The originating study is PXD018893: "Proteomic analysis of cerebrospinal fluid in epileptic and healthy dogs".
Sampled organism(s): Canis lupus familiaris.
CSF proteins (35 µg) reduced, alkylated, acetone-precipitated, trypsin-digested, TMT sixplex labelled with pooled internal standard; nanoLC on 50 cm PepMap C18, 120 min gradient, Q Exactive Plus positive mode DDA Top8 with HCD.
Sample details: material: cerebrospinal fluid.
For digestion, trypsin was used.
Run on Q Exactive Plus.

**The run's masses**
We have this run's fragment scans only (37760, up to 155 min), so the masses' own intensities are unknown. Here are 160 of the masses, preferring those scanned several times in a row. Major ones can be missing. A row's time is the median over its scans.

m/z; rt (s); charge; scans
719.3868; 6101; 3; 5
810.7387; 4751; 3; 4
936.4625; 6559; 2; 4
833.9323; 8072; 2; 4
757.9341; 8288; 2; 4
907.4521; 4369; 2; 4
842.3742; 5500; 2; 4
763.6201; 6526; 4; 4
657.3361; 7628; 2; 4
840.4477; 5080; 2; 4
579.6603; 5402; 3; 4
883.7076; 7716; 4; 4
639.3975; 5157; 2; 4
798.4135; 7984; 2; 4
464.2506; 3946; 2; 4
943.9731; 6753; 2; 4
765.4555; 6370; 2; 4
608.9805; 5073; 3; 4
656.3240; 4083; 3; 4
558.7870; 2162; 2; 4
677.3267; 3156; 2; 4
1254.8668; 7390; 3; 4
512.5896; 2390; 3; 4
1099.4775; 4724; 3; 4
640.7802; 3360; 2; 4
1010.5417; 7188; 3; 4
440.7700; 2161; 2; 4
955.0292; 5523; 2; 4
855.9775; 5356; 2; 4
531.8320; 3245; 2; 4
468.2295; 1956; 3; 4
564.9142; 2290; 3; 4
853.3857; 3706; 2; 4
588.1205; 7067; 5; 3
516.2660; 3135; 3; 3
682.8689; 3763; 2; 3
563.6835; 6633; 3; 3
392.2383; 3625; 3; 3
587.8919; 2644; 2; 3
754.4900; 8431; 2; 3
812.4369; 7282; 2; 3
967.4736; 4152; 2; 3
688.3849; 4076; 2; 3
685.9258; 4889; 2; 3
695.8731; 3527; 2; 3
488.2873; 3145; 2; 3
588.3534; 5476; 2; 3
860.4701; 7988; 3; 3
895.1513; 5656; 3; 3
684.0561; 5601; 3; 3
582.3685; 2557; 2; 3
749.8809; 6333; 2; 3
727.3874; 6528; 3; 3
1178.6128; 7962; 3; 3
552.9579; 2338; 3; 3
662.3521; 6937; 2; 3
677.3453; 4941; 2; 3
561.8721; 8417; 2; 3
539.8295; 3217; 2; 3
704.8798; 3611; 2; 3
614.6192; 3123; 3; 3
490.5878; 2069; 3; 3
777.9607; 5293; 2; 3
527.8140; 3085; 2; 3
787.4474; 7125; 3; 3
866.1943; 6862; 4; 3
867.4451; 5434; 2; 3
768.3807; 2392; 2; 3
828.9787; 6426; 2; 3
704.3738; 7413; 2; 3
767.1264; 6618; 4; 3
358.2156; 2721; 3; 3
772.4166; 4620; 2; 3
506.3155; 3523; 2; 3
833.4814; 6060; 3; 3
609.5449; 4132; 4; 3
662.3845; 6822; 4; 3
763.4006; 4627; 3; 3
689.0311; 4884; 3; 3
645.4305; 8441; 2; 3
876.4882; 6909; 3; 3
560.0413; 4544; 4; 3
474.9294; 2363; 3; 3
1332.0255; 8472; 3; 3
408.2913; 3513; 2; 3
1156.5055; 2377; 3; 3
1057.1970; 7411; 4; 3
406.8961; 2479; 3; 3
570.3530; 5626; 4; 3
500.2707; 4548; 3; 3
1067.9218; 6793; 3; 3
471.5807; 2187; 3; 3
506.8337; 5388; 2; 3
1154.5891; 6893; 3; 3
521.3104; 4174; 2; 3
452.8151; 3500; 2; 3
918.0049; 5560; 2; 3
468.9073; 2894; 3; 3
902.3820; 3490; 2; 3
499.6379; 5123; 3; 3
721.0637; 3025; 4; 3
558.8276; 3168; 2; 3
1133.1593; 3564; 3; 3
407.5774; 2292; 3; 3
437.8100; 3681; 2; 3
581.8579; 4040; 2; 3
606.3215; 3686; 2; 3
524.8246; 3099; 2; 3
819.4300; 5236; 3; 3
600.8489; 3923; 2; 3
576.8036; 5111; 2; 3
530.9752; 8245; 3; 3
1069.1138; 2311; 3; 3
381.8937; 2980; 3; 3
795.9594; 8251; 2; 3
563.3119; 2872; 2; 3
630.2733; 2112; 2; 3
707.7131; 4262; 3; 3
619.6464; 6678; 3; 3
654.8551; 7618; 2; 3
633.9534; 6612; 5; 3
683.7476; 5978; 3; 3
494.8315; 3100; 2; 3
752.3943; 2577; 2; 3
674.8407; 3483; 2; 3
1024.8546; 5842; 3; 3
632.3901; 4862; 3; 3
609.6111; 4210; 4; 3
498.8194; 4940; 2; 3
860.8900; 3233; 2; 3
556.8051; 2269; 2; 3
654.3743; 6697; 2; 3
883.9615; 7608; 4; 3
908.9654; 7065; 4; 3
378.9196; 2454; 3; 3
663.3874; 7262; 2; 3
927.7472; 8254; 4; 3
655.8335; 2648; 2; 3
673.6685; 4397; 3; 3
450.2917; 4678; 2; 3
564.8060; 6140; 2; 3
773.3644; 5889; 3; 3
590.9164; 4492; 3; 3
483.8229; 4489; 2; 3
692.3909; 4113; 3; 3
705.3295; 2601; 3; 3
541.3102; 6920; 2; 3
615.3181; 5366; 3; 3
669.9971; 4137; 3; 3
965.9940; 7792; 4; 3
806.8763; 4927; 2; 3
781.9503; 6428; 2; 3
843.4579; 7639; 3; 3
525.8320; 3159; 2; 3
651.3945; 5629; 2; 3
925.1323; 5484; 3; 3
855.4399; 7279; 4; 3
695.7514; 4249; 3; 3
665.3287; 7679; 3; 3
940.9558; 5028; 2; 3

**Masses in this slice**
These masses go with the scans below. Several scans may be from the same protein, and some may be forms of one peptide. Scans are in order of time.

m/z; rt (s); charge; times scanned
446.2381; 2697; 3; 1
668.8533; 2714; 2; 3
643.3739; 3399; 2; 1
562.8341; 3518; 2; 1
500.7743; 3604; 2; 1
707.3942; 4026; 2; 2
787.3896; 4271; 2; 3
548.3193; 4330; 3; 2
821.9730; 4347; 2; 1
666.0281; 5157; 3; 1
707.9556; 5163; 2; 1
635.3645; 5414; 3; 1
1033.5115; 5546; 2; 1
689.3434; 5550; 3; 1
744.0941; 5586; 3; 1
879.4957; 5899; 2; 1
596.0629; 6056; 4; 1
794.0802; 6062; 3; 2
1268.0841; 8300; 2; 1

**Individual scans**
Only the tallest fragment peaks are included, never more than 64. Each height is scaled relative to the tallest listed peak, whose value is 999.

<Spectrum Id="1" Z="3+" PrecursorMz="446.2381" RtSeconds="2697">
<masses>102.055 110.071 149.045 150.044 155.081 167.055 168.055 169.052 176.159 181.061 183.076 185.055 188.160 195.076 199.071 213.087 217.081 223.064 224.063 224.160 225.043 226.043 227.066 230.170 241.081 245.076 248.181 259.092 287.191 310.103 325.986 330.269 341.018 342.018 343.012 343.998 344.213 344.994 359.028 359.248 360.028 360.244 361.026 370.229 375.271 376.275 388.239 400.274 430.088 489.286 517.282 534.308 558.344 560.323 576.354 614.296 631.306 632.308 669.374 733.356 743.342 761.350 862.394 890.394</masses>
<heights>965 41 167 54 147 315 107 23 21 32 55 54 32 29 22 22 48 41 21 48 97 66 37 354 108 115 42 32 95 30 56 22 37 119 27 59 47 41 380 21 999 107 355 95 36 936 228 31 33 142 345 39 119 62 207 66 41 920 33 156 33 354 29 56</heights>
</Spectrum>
Assignment: [TMT6plex]-GTEDEEAK[TMT6plex], 0.99
Protein: G protein-coupled receptor 37 like 1 (GPR37L1, A0A8I3NZN3)
Peak annotations: 102.055 imm. E | 224.160 y2²⁺ | 230.170 tag ion | 287.191 b1 | 359.248 y1-NH3 | 360.244 a2 | 370.229 b2-H2O | 376.275 y1 | 388.239 b2 | 489.286 a3 | 517.282 b3 | 558.344 y3-H2O | 576.354 y3 | 614.296 b4-H2O | 632.308 b4 | 733.356 a5 | 743.342 b5-H2O | 761.350 b5 | 862.394 a6 | 890.394 b6

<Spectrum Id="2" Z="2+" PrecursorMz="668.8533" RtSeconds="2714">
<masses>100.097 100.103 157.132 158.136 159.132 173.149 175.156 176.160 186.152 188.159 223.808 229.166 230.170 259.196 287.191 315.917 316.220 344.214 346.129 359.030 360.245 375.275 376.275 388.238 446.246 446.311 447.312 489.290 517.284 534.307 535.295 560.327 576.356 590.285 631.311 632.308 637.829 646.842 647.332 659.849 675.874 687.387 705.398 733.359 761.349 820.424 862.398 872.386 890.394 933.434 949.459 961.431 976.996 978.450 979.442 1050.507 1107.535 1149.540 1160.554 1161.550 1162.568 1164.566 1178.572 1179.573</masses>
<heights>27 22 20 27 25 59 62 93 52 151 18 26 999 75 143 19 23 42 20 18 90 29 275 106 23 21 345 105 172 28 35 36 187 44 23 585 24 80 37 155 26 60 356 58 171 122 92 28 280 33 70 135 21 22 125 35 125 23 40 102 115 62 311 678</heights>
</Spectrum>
The same neutral mass as scan 1, at another charge and at about the same time. The peaks in common include scan 1's b1, b2, b3, b4, b5, b6, y1 and y3.
Assignment: [TMT6plex]-GTEDEEAK[TMT6plex], 0.99
Protein: G protein-coupled receptor 37 like 1 (GPR37L1, A0A8I3NZN3)
Peak annotations: 230.170 tag ion | 259.196 a1 | 287.191 b1 | 360.245 a2 | 376.275 y1 | 388.238 b2 | 447.312 y2 | 489.290 a3 | 517.284 b3 | 576.356 y3 | 632.308 b4 | 659.849 p-H2O²⁺ | 687.387 y4-H2O | 705.398 y4 | 733.359 a5 | 761.349 b5 | 820.424 y5 | 862.398 a6 | 872.386 b6-H2O | 890.394 b6 | 933.434 a7 | 949.459 y6 | 961.431 b7 | 1050.507 y7

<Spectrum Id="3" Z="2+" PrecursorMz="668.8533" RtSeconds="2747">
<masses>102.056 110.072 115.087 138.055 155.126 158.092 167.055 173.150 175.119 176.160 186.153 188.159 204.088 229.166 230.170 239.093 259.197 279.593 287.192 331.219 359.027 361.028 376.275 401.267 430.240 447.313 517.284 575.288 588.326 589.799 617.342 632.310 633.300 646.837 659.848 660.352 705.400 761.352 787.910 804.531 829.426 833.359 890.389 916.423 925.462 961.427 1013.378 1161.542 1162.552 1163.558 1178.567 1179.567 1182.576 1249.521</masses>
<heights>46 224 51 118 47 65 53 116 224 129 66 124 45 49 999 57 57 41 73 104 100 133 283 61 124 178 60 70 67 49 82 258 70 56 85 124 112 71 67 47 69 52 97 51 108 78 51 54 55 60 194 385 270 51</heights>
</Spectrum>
Same precursor as scan 2. Shared peaks include that scan's b3, b4, b5, b6, b7, y1, y2 and y4.
Assignment: [TMT6plex]-GTEDEEAK[TMT6plex], 0.99
Protein: G protein-coupled receptor 37 like 1 (GPR37L1, A0A8I3NZN3)
Peak annotations: 102.056 imm. E | 230.170 tag ion | 259.197 a1 | 287.192 b1 | 376.275 y1 | 447.313 y2 | 517.284 b3 | 632.310 b4 | 659.848 p-H2O²⁺ | 660.352 p-H2O²⁺ iso1 | 705.400 y4 | 761.352 b5 | 890.389 b6 | 961.427 b7

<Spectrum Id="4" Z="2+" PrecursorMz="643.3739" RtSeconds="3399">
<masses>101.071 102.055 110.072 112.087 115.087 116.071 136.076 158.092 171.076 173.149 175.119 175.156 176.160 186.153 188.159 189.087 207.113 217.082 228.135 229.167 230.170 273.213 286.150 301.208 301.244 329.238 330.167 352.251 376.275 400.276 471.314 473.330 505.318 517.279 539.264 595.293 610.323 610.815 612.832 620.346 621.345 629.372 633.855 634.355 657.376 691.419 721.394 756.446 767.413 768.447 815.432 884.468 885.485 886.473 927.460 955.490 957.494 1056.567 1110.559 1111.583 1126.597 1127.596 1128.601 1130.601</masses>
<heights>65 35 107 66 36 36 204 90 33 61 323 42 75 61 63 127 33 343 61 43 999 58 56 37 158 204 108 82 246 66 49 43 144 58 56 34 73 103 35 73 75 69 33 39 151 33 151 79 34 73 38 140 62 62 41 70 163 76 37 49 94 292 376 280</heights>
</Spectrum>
Assignment: [TMT6plex]-VAAGEVQVQR, 0.99
Protein: Immunoglobulin superfamily member 8 (IGSF8, A0A8P0PAG0)
Peak annotations: 101.071 imm. Q | 102.055 imm. E | 112.087 imm. R-NH3 | 158.092 y1-NH3 | 175.119 y1 | 230.170 tag ion | 286.150 y2-NH3 | 301.244 a1 | 329.238 b1 | 400.276 b2 | 471.314 b3 | 629.372 y5 | 657.376 b5 | 756.446 b6 | 815.432 y7 | 886.473 y8

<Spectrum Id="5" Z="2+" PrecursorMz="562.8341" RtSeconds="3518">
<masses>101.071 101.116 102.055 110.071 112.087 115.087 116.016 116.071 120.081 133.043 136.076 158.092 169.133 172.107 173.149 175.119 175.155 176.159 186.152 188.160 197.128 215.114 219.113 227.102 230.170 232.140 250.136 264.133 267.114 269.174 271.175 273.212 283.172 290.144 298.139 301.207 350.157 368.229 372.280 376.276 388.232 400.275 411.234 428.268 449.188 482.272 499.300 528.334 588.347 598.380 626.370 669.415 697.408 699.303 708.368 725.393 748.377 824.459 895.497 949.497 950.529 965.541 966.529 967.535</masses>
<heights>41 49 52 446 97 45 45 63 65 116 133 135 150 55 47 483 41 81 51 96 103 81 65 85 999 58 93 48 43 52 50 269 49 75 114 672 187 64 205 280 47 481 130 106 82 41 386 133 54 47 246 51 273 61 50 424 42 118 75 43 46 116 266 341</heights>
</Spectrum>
Assignment: [TMT6plex]-AVPEAPVGR, 0.99
Protein: Immunoglobulin superfamily member 8 (IGSF8, A0A8P0PAG0)
Peak annotations: 102.055 imm. E | 112.087 imm. R-NH3 | 158.092 y1-NH3 | 169.133 int VP-CO | 175.119 y1 | 197.128 int VP | 215.114 y2-NH3 | 227.102 int PE | 230.170 tag ion | 232.140 y2 | 273.212 a1 | 298.139 int PEA | 301.207 b1 | 372.280 a2 | 400.275 b2 | 411.234 y4-NH3 | 482.272 y5-NH3 | 499.300 y5 | 626.370 b4 | 669.415 a5 | 697.408 b5 | 708.368 y7-NH3 | 725.393 y7 | 824.459 y8

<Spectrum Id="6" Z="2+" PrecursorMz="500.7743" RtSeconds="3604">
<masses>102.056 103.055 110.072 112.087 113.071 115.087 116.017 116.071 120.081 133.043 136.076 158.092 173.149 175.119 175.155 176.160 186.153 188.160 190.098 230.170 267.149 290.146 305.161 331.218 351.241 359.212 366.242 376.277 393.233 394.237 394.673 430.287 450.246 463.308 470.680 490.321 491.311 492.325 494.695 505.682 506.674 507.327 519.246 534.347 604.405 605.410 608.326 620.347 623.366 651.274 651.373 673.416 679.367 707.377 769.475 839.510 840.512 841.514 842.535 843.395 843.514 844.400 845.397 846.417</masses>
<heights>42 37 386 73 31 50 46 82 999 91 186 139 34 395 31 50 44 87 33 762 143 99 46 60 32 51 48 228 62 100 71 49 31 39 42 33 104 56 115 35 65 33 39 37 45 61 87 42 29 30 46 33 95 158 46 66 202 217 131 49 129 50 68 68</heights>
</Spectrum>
Assignment: none found

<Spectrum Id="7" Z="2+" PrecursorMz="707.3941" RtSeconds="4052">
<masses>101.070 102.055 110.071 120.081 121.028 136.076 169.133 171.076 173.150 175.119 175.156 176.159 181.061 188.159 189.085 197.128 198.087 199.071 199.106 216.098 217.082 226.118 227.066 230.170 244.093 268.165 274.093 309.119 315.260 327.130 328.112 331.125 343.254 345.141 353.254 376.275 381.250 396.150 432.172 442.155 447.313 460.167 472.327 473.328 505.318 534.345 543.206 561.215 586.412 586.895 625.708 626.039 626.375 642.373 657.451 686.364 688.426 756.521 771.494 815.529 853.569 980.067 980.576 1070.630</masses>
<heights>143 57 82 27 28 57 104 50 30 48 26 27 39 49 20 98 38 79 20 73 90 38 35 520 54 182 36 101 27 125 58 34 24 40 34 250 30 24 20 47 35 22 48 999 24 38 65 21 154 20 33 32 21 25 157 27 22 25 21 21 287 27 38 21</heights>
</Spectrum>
Assignment: ESQDTPVALPK[TMT6plex], 0.99
Protein: Apolipoprotein A-IV (APOA4, E2RE76)
Peak annotations: 101.070 imm. Q | 102.055 a1 | 169.133 int PV-CO | 189.085 a2 | 197.128 int PV | 198.087 int SQ-H2O | 199.071 b2-H2O | 199.106 int TP | 216.098 int SQ | 217.082 b2 | 230.170 tag ion | 244.093 int QD | 268.165 int PVA | 327.130 b3-H2O | 328.112 b3-NH3 | 331.125 int SQD | 345.141 b3 | 376.275 y1 | 381.250 int PVAL | 432.172 a4 | 442.155 b4-H2O | 460.167 b4 | 473.328 y2 | 543.206 b5-H2O | 561.215 b5 | 586.412 y3 | 657.451 y4 | 756.521 y5 | 853.569 y6

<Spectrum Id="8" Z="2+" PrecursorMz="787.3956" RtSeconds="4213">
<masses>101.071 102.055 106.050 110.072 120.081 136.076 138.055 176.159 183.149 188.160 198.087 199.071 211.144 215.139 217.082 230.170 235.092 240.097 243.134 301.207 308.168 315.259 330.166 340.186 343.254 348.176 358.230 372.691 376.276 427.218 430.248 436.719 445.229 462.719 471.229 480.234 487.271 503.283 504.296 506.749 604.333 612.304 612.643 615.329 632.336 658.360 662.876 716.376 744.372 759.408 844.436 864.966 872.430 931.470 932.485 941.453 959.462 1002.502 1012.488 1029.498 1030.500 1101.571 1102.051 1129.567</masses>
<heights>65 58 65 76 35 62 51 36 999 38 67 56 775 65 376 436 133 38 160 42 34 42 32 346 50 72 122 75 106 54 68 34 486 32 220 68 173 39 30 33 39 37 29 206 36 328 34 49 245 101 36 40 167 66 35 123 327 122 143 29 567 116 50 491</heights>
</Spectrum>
Assignment: [TMT6plex]-QEQEQSAVPLES, 0.99
Protein: Apolipoprotein A-IV (APOA4, E2RE76)
Peak annotations: 101.071 imm. Q | 102.055 imm. E | 106.050 y1 | 183.149 int PL-CO | 211.144 int PL | 215.139 int LE-CO | 217.082 y2-H2O | 230.170 tag ion | 235.092 y2 | 243.134 int LE | 330.166 y3-H2O | 340.186 int PLE | 348.176 y3 | 358.230 b1 | 427.218 y4-H2O | 445.229 y4 | 487.271 b2 | 615.329 b3 | 716.376 a4 | 744.372 b4 | 844.436 a5 | 872.430 b5 | 931.470 a6 | 941.453 b6-H2O | 959.462 b6 | 1002.502 a7 | 1012.488 b7-H2O | 1030.500 b7 | 1101.571 a8 | 1129.567 b8

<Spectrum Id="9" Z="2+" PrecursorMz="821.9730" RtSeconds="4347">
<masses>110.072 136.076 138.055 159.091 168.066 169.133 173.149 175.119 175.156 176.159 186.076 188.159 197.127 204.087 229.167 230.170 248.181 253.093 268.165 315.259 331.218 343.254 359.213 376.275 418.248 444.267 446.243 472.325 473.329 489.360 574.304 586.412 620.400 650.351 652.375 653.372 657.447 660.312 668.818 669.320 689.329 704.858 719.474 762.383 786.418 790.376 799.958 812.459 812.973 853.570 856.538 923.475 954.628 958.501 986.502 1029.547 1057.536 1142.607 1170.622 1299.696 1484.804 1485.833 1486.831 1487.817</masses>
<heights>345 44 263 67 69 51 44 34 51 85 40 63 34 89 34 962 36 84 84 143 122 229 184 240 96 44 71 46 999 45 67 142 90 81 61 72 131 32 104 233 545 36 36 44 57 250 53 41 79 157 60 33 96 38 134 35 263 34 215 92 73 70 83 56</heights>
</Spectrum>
Against scan 7, this peptide measures about 229.16 Da heavier. Recurring here: that scan's y1, y2, y3, y4 and y6. Shifted by that mass: scan 7's b2 to 446.243, b3 to 574.304, b4 to 689.329, b5 to 790.376.
Assignment: [TMT6plex]-ESQDTPVALPK[TMT6plex], 0.99
Protein: Apolipoprotein A-IV (APOA4, E2RE76)
Peak annotations: 169.133 int PV-CO | 197.127 int PV | 230.170 tag ion | 268.165 int PVA | 331.218 a1 | 359.213 b1 | 376.275 y1 | 418.248 a2 | 446.243 b2 | 473.329 y2 | 574.304 b3 | 586.412 y3 | 657.447 y4 | 689.329 b4 | 762.383 a5 | 790.376 b5 | 812.973 p-H2O²⁺ | 853.570 y6 | 954.628 y7 | 958.501 a7 | 986.502 b7 | 1029.547 a8 | 1057.536 b8 | 1170.622 b9

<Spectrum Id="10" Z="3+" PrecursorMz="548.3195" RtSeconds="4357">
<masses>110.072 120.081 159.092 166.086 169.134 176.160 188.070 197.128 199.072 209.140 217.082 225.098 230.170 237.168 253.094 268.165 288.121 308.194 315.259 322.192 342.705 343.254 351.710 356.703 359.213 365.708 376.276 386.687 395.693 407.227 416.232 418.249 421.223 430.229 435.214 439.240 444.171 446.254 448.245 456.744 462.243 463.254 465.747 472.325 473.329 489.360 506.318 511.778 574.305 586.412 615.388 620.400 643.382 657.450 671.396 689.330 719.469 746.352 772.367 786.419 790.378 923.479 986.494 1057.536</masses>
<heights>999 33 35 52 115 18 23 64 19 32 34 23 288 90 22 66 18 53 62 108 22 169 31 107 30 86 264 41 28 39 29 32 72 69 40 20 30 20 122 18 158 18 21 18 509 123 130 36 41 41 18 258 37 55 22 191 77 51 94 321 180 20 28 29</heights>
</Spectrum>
Same neutral mass as scan 9, at another charge and at about the same time. Shared peaks include scan 9's b4, b5, b7, b8, y1, y2, y3 and y4.
Assignment: [TMT6plex]-ESQDTPVALPK[TMT6plex], 0.99
Protein: Apolipoprotein A-IV (APOA4, E2RE76)
Peak annotations: 230.170 tag ion | 237.168 y2²⁺ | 268.165 int PVA | 359.213 b1 | 376.276 y1 | 418.249 a2 | 473.329 y2 | 574.305 b3 | 586.412 y3 | 657.450 y4 | 689.330 b4 | 772.367 b5-H2O | 790.378 b5 | 986.494 b7 | 1057.536 b8

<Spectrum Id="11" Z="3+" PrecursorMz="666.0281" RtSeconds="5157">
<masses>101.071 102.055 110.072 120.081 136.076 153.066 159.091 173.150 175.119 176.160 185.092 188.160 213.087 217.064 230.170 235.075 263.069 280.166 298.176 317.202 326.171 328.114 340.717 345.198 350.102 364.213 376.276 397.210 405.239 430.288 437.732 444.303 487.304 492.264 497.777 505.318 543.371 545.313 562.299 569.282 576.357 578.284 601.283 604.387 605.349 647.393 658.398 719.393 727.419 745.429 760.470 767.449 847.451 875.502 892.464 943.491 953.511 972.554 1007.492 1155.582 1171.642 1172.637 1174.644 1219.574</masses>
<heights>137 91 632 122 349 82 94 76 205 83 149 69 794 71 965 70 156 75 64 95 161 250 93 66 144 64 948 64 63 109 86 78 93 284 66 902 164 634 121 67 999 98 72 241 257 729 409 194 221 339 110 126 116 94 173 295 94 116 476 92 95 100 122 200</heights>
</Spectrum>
Assignment: [TMT6plex]-LTVHEGQELALGC[Carbamidomethyl]LAR, 0.90
Protein: Immunoglobulin superfamily member 8 (IGSF8, A0A8P0PAG0)
Peak annotations: 101.071 imm. Q | 102.055 imm. E | 110.072 imm. H | 175.119 y1 | 230.170 tag ion | 340.717 b4²⁺ | 405.239 b5²⁺ | 444.303 b2 | 497.777 b7²⁺ | 543.371 b3 | 562.299 b8²⁺
Probably mixed in: [TMT6plex]-DFINQQADAYVEK[TMT6plex], charge 3, m/z 667.02; its peaks: 376.276 y1 | 492.264 b2 | 505.318 y2 | 604.387 y3 | 605.349 b3 | 719.393 b4 | 767.449 y4 | 847.451 b5 | 953.511 y6

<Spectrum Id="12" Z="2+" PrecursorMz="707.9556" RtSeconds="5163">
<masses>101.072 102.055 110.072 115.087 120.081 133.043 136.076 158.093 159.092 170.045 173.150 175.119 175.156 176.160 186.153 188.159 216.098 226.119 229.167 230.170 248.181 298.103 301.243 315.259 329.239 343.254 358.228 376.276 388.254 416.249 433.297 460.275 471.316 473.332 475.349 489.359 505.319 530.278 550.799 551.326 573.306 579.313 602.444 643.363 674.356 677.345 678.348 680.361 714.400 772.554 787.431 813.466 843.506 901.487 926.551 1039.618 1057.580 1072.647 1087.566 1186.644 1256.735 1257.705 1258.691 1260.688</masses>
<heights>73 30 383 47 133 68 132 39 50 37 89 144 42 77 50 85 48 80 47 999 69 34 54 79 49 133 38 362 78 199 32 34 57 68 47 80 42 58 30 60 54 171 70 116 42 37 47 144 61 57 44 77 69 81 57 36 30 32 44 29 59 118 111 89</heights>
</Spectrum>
Assignment: [TMT6plex]-LQGDAVLLK[TMT6plex], 0.99
Protein: Immunoglobulin superfamily member 8 (IGSF8, A0A8P0PAG0)
Peak annotations: 101.072 imm. Q | 230.170 tag ion | 315.259 a1 | 343.254 b1 | 376.276 y1 | 471.316 b2 | 489.359 y2 | 602.444 y3 | 643.363 b4 | 714.400 b5 | 772.554 y5 | 813.466 b6 | 926.551 b7 | 1072.647 y8
Probably mixed in: [TMT6plex]-VEDTLNLNLR, charge 2, m/z 708.41; its peaks: 175.119 y1 | 573.306 b3 | 674.356 b4 | 843.506 y7 | 901.487 b6

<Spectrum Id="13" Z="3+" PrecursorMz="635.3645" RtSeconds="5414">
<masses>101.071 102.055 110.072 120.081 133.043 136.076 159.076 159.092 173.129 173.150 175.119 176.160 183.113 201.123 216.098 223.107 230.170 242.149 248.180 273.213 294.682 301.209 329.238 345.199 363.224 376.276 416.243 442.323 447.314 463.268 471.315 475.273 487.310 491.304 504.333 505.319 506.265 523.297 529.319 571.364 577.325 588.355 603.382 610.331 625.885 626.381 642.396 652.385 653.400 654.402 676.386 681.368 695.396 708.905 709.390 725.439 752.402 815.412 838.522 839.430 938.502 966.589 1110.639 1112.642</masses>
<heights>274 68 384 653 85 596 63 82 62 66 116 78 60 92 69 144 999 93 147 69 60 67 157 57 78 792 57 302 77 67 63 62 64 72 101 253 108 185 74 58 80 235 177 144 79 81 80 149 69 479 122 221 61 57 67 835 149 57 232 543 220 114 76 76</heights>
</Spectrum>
Assignment: [TMT6plex]-VLPDALQVSAASPPGPR, 0.99
Protein: Immunoglobulin superfamily member 8 (IGSF8, A0A8P0PAG0)
Peak annotations: 101.071 imm. Q | 175.119 y1 | 230.170 tag ion | 329.238 b1 | 442.323 b2 | 523.297 y5 | 610.331 y6 | 654.402 b4 | 681.368 y7 | 725.439 b5 | 752.402 y8 | 838.522 b6 | 839.430 y9 | 938.502 y10 | 966.589 b7

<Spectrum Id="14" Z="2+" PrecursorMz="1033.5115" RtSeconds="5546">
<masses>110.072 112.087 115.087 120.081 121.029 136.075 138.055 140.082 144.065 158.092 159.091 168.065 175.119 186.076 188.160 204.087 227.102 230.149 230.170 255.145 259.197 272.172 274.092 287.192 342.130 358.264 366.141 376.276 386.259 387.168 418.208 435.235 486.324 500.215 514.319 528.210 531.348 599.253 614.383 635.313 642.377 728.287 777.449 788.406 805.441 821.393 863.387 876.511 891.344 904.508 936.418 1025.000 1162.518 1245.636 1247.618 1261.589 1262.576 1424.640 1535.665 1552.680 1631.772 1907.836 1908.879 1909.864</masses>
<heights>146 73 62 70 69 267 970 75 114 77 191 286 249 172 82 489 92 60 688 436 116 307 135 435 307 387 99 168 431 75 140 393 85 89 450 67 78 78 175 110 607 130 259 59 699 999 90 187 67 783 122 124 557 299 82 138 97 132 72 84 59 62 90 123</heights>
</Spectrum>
Assignment: [TMT6plex]-GVQQYVPEDWAEYPR, 0.99
Protein: G protein-coupled receptor 37 like 1 (GPR37L1, A0A8I3NZN3)
Peak annotations: 112.087 imm. R-NH3 | 136.075 imm. Y | 158.092 y1-NH3 | 159.091 imm. W | 175.119 y1 | 227.102 int PE | 230.170 tag ion | 255.145 y2-NH3 | 259.197 a1 | 272.172 y2 | 287.192 b1 | 342.130 int PED | 358.264 a2 | 386.259 b2 | 387.168 int WAE | 418.208 y3-NH3 | 435.235 y3 | 486.324 a3 | 514.319 b3 | 528.210 int PEDW | 614.383 a4 | 635.313 y5 | 642.377 b4 | 728.287 int PEDWAE | 777.449 a5 | 788.406 b5-NH3 | 805.441 b5 | 821.393 y6 | 876.511 a6 | 904.508 b6 | 936.418 y7 | 1025.000 p-NH3²⁺ | 1162.518 y9 | 1245.636 b9 | 1261.589 y10 | 1424.640 y11

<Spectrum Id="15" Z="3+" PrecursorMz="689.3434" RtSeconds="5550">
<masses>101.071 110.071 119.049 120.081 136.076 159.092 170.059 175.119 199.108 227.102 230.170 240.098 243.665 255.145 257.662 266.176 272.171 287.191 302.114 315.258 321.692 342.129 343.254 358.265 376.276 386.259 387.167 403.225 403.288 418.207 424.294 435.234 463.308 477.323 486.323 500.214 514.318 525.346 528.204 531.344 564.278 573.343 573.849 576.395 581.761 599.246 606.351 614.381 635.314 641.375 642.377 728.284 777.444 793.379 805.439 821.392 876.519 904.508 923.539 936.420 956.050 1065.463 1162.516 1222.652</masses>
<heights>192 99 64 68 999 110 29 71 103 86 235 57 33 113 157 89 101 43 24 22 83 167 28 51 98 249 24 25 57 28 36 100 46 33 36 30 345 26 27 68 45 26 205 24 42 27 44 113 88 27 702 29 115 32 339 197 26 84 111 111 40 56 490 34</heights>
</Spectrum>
Same neutral mass as scan 14, in a different charge state and at about the same time. Shared peaks include scan 14's b6, y1, y2, y3, y5, y6, y7 and y9.
Assignment: [TMT6plex]-GVQQYVPEDWAEYPR, 0.99
Protein: G protein-coupled receptor 37 like 1 (GPR37L1, A0A8I3NZN3)
Peak annotations: 101.071 imm. Q | 136.076 imm. Y | 159.092 imm. W | 175.119 y1 | 199.108 int PE-CO | 227.102 int PE | 230.170 tag ion | 255.145 y2-NH3 | 272.171 y2 | 287.191 b1 | 302.114 int DW | 342.129 int PED | 358.265 a2 | 386.259 b2 | 387.167 int WAE | 418.207 y3-NH3 | 435.234 y3 | 486.323 a3 | 514.318 b3 | 528.204 int PEDW | 564.278 y4 | 581.761 y9²⁺ | 599.246 int PEDWA | 614.381 a4 | 635.314 y5 | 642.377 b4 | 728.284 int PEDWAE | 777.444 a5 | 805.439 b5 | 821.392 y6 | 876.519 a6 | 904.508 b6 | 936.420 y7 | 1065.463 y8 | 1162.516 y9

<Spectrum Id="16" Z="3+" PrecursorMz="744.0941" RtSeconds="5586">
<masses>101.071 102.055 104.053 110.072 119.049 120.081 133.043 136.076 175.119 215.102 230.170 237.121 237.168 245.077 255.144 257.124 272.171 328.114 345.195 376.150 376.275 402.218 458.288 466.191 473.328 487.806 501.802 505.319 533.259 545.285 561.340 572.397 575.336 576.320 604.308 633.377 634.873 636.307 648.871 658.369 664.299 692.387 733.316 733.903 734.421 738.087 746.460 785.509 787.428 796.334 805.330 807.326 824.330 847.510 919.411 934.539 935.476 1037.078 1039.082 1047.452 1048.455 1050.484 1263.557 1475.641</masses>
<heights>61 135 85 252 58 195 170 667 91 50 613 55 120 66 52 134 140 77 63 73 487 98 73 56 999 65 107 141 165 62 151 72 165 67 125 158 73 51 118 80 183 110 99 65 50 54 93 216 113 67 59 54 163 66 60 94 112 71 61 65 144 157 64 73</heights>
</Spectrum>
Assignment: [TMT6plex]-DK[TMT6plex]VNSFFSTLQEK[TMT6plex], 0.99
Protein: Apolipoprotein A-IV (APOA4, E2RE76)
Peak annotations: 101.071 imm. Q | 102.055 imm. E | 120.081 imm. F | 230.170 tag ion | 345.195 b1 | 376.275 y1 | 458.288 b4²⁺ | 501.802 b5²⁺ | 505.319 y2 | 575.336 b6²⁺ | 633.377 y3 | 648.871 b7²⁺ | 692.387 b8²⁺ | 733.903 b9-H2O²⁺ | 738.087 p-H2O³⁺ | 746.460 y4 | 847.510 y5 | 934.539 y6

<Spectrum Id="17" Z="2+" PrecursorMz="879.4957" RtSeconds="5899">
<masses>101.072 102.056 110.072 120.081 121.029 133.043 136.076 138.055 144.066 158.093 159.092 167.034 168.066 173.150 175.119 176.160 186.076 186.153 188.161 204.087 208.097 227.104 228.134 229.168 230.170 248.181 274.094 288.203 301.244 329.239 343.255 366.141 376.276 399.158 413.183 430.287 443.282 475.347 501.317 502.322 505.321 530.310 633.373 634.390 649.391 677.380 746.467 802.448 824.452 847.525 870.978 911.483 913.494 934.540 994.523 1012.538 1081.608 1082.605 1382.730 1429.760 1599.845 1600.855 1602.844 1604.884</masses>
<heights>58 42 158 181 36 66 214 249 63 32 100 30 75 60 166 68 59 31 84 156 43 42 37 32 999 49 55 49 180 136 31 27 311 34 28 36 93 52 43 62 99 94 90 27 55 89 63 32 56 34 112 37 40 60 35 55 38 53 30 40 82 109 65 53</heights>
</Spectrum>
Compared with scan 16, the neutral mass is about 472.28 Da lighter. The peaks in common include scan 16's y1, y2, y3, y4, y5 and y6.
Assignment: [TMT6plex]-VNSFFSTLQEK[TMT6plex], 0.99
Protein: Apolipoprotein A-IV (APOA4, E2RE76)
Peak annotations: 101.072 imm. Q | 102.056 imm. E | 120.081 imm. F | 230.170 tag ion | 301.244 a1 | 329.239 b1 | 376.276 y1 | 443.282 b2 | 502.322 a3 | 505.321 y2 | 530.310 b3 | 633.373 y3 | 649.391 a4 | 677.380 b4 | 746.467 y4 | 824.452 b5 | 847.525 y5 | 870.978 p-NH3²⁺ | 911.483 b6 | 934.540 y6 | 994.523 b7-H2O | 1012.538 b7 | 1081.608 y7 | 1382.730 b10 | 1429.760 y10

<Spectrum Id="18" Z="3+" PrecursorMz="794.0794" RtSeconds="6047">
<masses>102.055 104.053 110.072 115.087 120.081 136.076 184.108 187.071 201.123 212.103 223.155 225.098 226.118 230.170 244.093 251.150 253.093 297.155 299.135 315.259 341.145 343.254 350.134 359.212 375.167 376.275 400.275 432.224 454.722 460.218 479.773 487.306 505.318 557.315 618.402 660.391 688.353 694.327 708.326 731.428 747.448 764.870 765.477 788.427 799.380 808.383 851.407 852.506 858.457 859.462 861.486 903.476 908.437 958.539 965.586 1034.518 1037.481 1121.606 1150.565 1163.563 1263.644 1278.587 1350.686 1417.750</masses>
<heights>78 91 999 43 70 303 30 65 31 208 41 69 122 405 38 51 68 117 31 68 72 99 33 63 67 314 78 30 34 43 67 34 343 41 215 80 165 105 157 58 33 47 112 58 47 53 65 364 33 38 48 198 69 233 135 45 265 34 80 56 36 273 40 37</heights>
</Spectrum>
Assignment: [TMT6plex]-LGPYAGDMEDHLSFLEK[TMT6plex], 0.99
Protein: Apolipoprotein A-IV (APOA4, E2RE76)
Peak annotations: 102.055 imm. E | 104.053 imm. M | 110.072 imm. H | 120.081 imm. F | 136.076 imm. Y | 201.123 int LS | 223.155 int HL-CO | 225.098 int DH-CO | 230.170 tag ion | 244.093 int AGD | 251.150 int HL | 253.093 int DH | 315.259 a1 | 343.254 b1 | 376.275 y1 | 400.275 b2 | 487.306 y2-H2O | 505.318 y2 | 618.402 y3 | 660.391 b4 | 708.326 b11²⁺ | 731.428 b5 | 764.870 b12²⁺ | 765.477 y4 | 799.380 b13-H2O²⁺ | 808.383 b13²⁺ | 852.506 y5 | 903.476 b7 | 965.586 y6 | 1034.518 b8 | 1163.563 b9 | 1278.587 b10

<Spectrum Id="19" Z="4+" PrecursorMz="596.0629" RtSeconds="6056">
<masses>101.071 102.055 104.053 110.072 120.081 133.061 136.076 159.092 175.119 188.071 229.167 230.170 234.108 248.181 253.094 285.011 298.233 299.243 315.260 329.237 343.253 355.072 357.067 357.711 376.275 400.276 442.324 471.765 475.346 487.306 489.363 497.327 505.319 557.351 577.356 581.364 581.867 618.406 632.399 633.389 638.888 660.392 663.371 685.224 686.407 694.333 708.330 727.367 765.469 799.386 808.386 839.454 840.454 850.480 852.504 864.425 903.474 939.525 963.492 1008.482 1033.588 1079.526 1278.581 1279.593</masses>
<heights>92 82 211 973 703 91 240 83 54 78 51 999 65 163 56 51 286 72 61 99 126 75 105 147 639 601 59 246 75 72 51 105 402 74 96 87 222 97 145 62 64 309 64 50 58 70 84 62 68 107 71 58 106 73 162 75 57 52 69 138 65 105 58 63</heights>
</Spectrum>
Assignment: [TMT6plex]-LGPYAGDMEDHLSFLEK[TMT6plex] via the M+1 peak, 0.99
Protein: Apolipoprotein A-IV (APOA4, E2RE76)
Peak annotations: 102.055 imm. E | 104.053 imm. M | 110.072 imm. H | 120.081 imm. F | 136.076 imm. Y | 230.170 tag ion | 253.094 int DH | 315.260 a1 | 343.253 b1 | 376.275 y1 | 400.276 b2 | 487.306 y2-H2O | 497.327 b3 | 505.319 y2 | 618.406 y3 | 632.399 a4 | 660.392 b4 | 708.330 b11²⁺ | 765.469 y4 | 799.386 b13-H2O²⁺ | 808.386 b13²⁺ | 852.504 y5 | 903.474 b7 | 1278.581 b10 | 1279.593 b10 iso1

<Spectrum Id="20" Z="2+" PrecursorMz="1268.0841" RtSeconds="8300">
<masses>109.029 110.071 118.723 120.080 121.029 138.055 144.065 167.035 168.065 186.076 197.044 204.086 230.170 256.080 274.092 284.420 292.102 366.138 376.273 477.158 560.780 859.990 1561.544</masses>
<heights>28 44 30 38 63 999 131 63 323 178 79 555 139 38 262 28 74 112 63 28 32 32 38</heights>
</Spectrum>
Assignment: unknown

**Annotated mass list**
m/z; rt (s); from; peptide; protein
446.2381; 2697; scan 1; [TMT6plex]-GTEDEEAK[TMT6plex]; GPR37L1
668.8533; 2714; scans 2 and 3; [TMT6plex]-GTEDEEAK[TMT6plex]; GPR37L1
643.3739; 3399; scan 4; [TMT6plex]-VAAGEVQVQR; IGSF8
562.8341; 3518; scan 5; [TMT6plex]-AVPEAPVGR; IGSF8
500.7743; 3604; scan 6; unknown; -
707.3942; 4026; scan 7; ESQDTPVALPK[TMT6plex]; APOA4
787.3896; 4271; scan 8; [TMT6plex]-QEQEQSAVPLES; APOA4
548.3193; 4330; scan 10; [TMT6plex]-ESQDTPVALPK[TMT6plex]; APOA4
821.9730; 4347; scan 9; [TMT6plex]-ESQDTPVALPK[TMT6plex]; APOA4
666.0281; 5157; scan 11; [TMT6plex]-LTVHEGQELALGC[Carbamidomethyl]LAR; IGSF8
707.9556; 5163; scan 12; [TMT6plex]-LQGDAVLLK[TMT6plex]; IGSF8
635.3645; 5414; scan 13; [TMT6plex]-VLPDALQVSAASPPGPR; IGSF8
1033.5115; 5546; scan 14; [TMT6plex]-GVQQYVPEDWAEYPR; GPR37L1
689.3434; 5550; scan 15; [TMT6plex]-GVQQYVPEDWAEYPR; GPR37L1
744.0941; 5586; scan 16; [TMT6plex]-DK[TMT6plex]VNSFFSTLQEK[TMT6plex]; APOA4
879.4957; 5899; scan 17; [TMT6plex]-VNSFFSTLQEK[TMT6plex]; APOA4
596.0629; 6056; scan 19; [TMT6plex]-LGPYAGDMEDHLSFLEK[TMT6plex] via the M+1 peak; APOA4
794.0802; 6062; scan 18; [TMT6plex]-LGPYAGDMEDHLSFLEK[TMT6plex]; APOA4
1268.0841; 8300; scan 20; unknown; -

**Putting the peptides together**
- Scans 1, 2, 3, 14 and 15: 2 peptides of G protein-coupled receptor 37 like 1 (GPR37L1, A0A8I3NZN3). These scans cover residues 156-178 of its 586 residues.
- Scans 4, 5, 11, 12 and 13: 5 peptides of Immunoglobulin superfamily member 8 (IGSF8, A0A8P0PAG0). These scans cover residues 386-404, 439-455, 466-481 and 497-505 of its 905 residues.
- Scans 7, 8, 9, 10, 16, 17, 18 and 19: 5 peptides of Apolipoprotein A-IV (APOA4, E2RE76). These scans cover residues 323-339 and 343-378 of its 378 residues.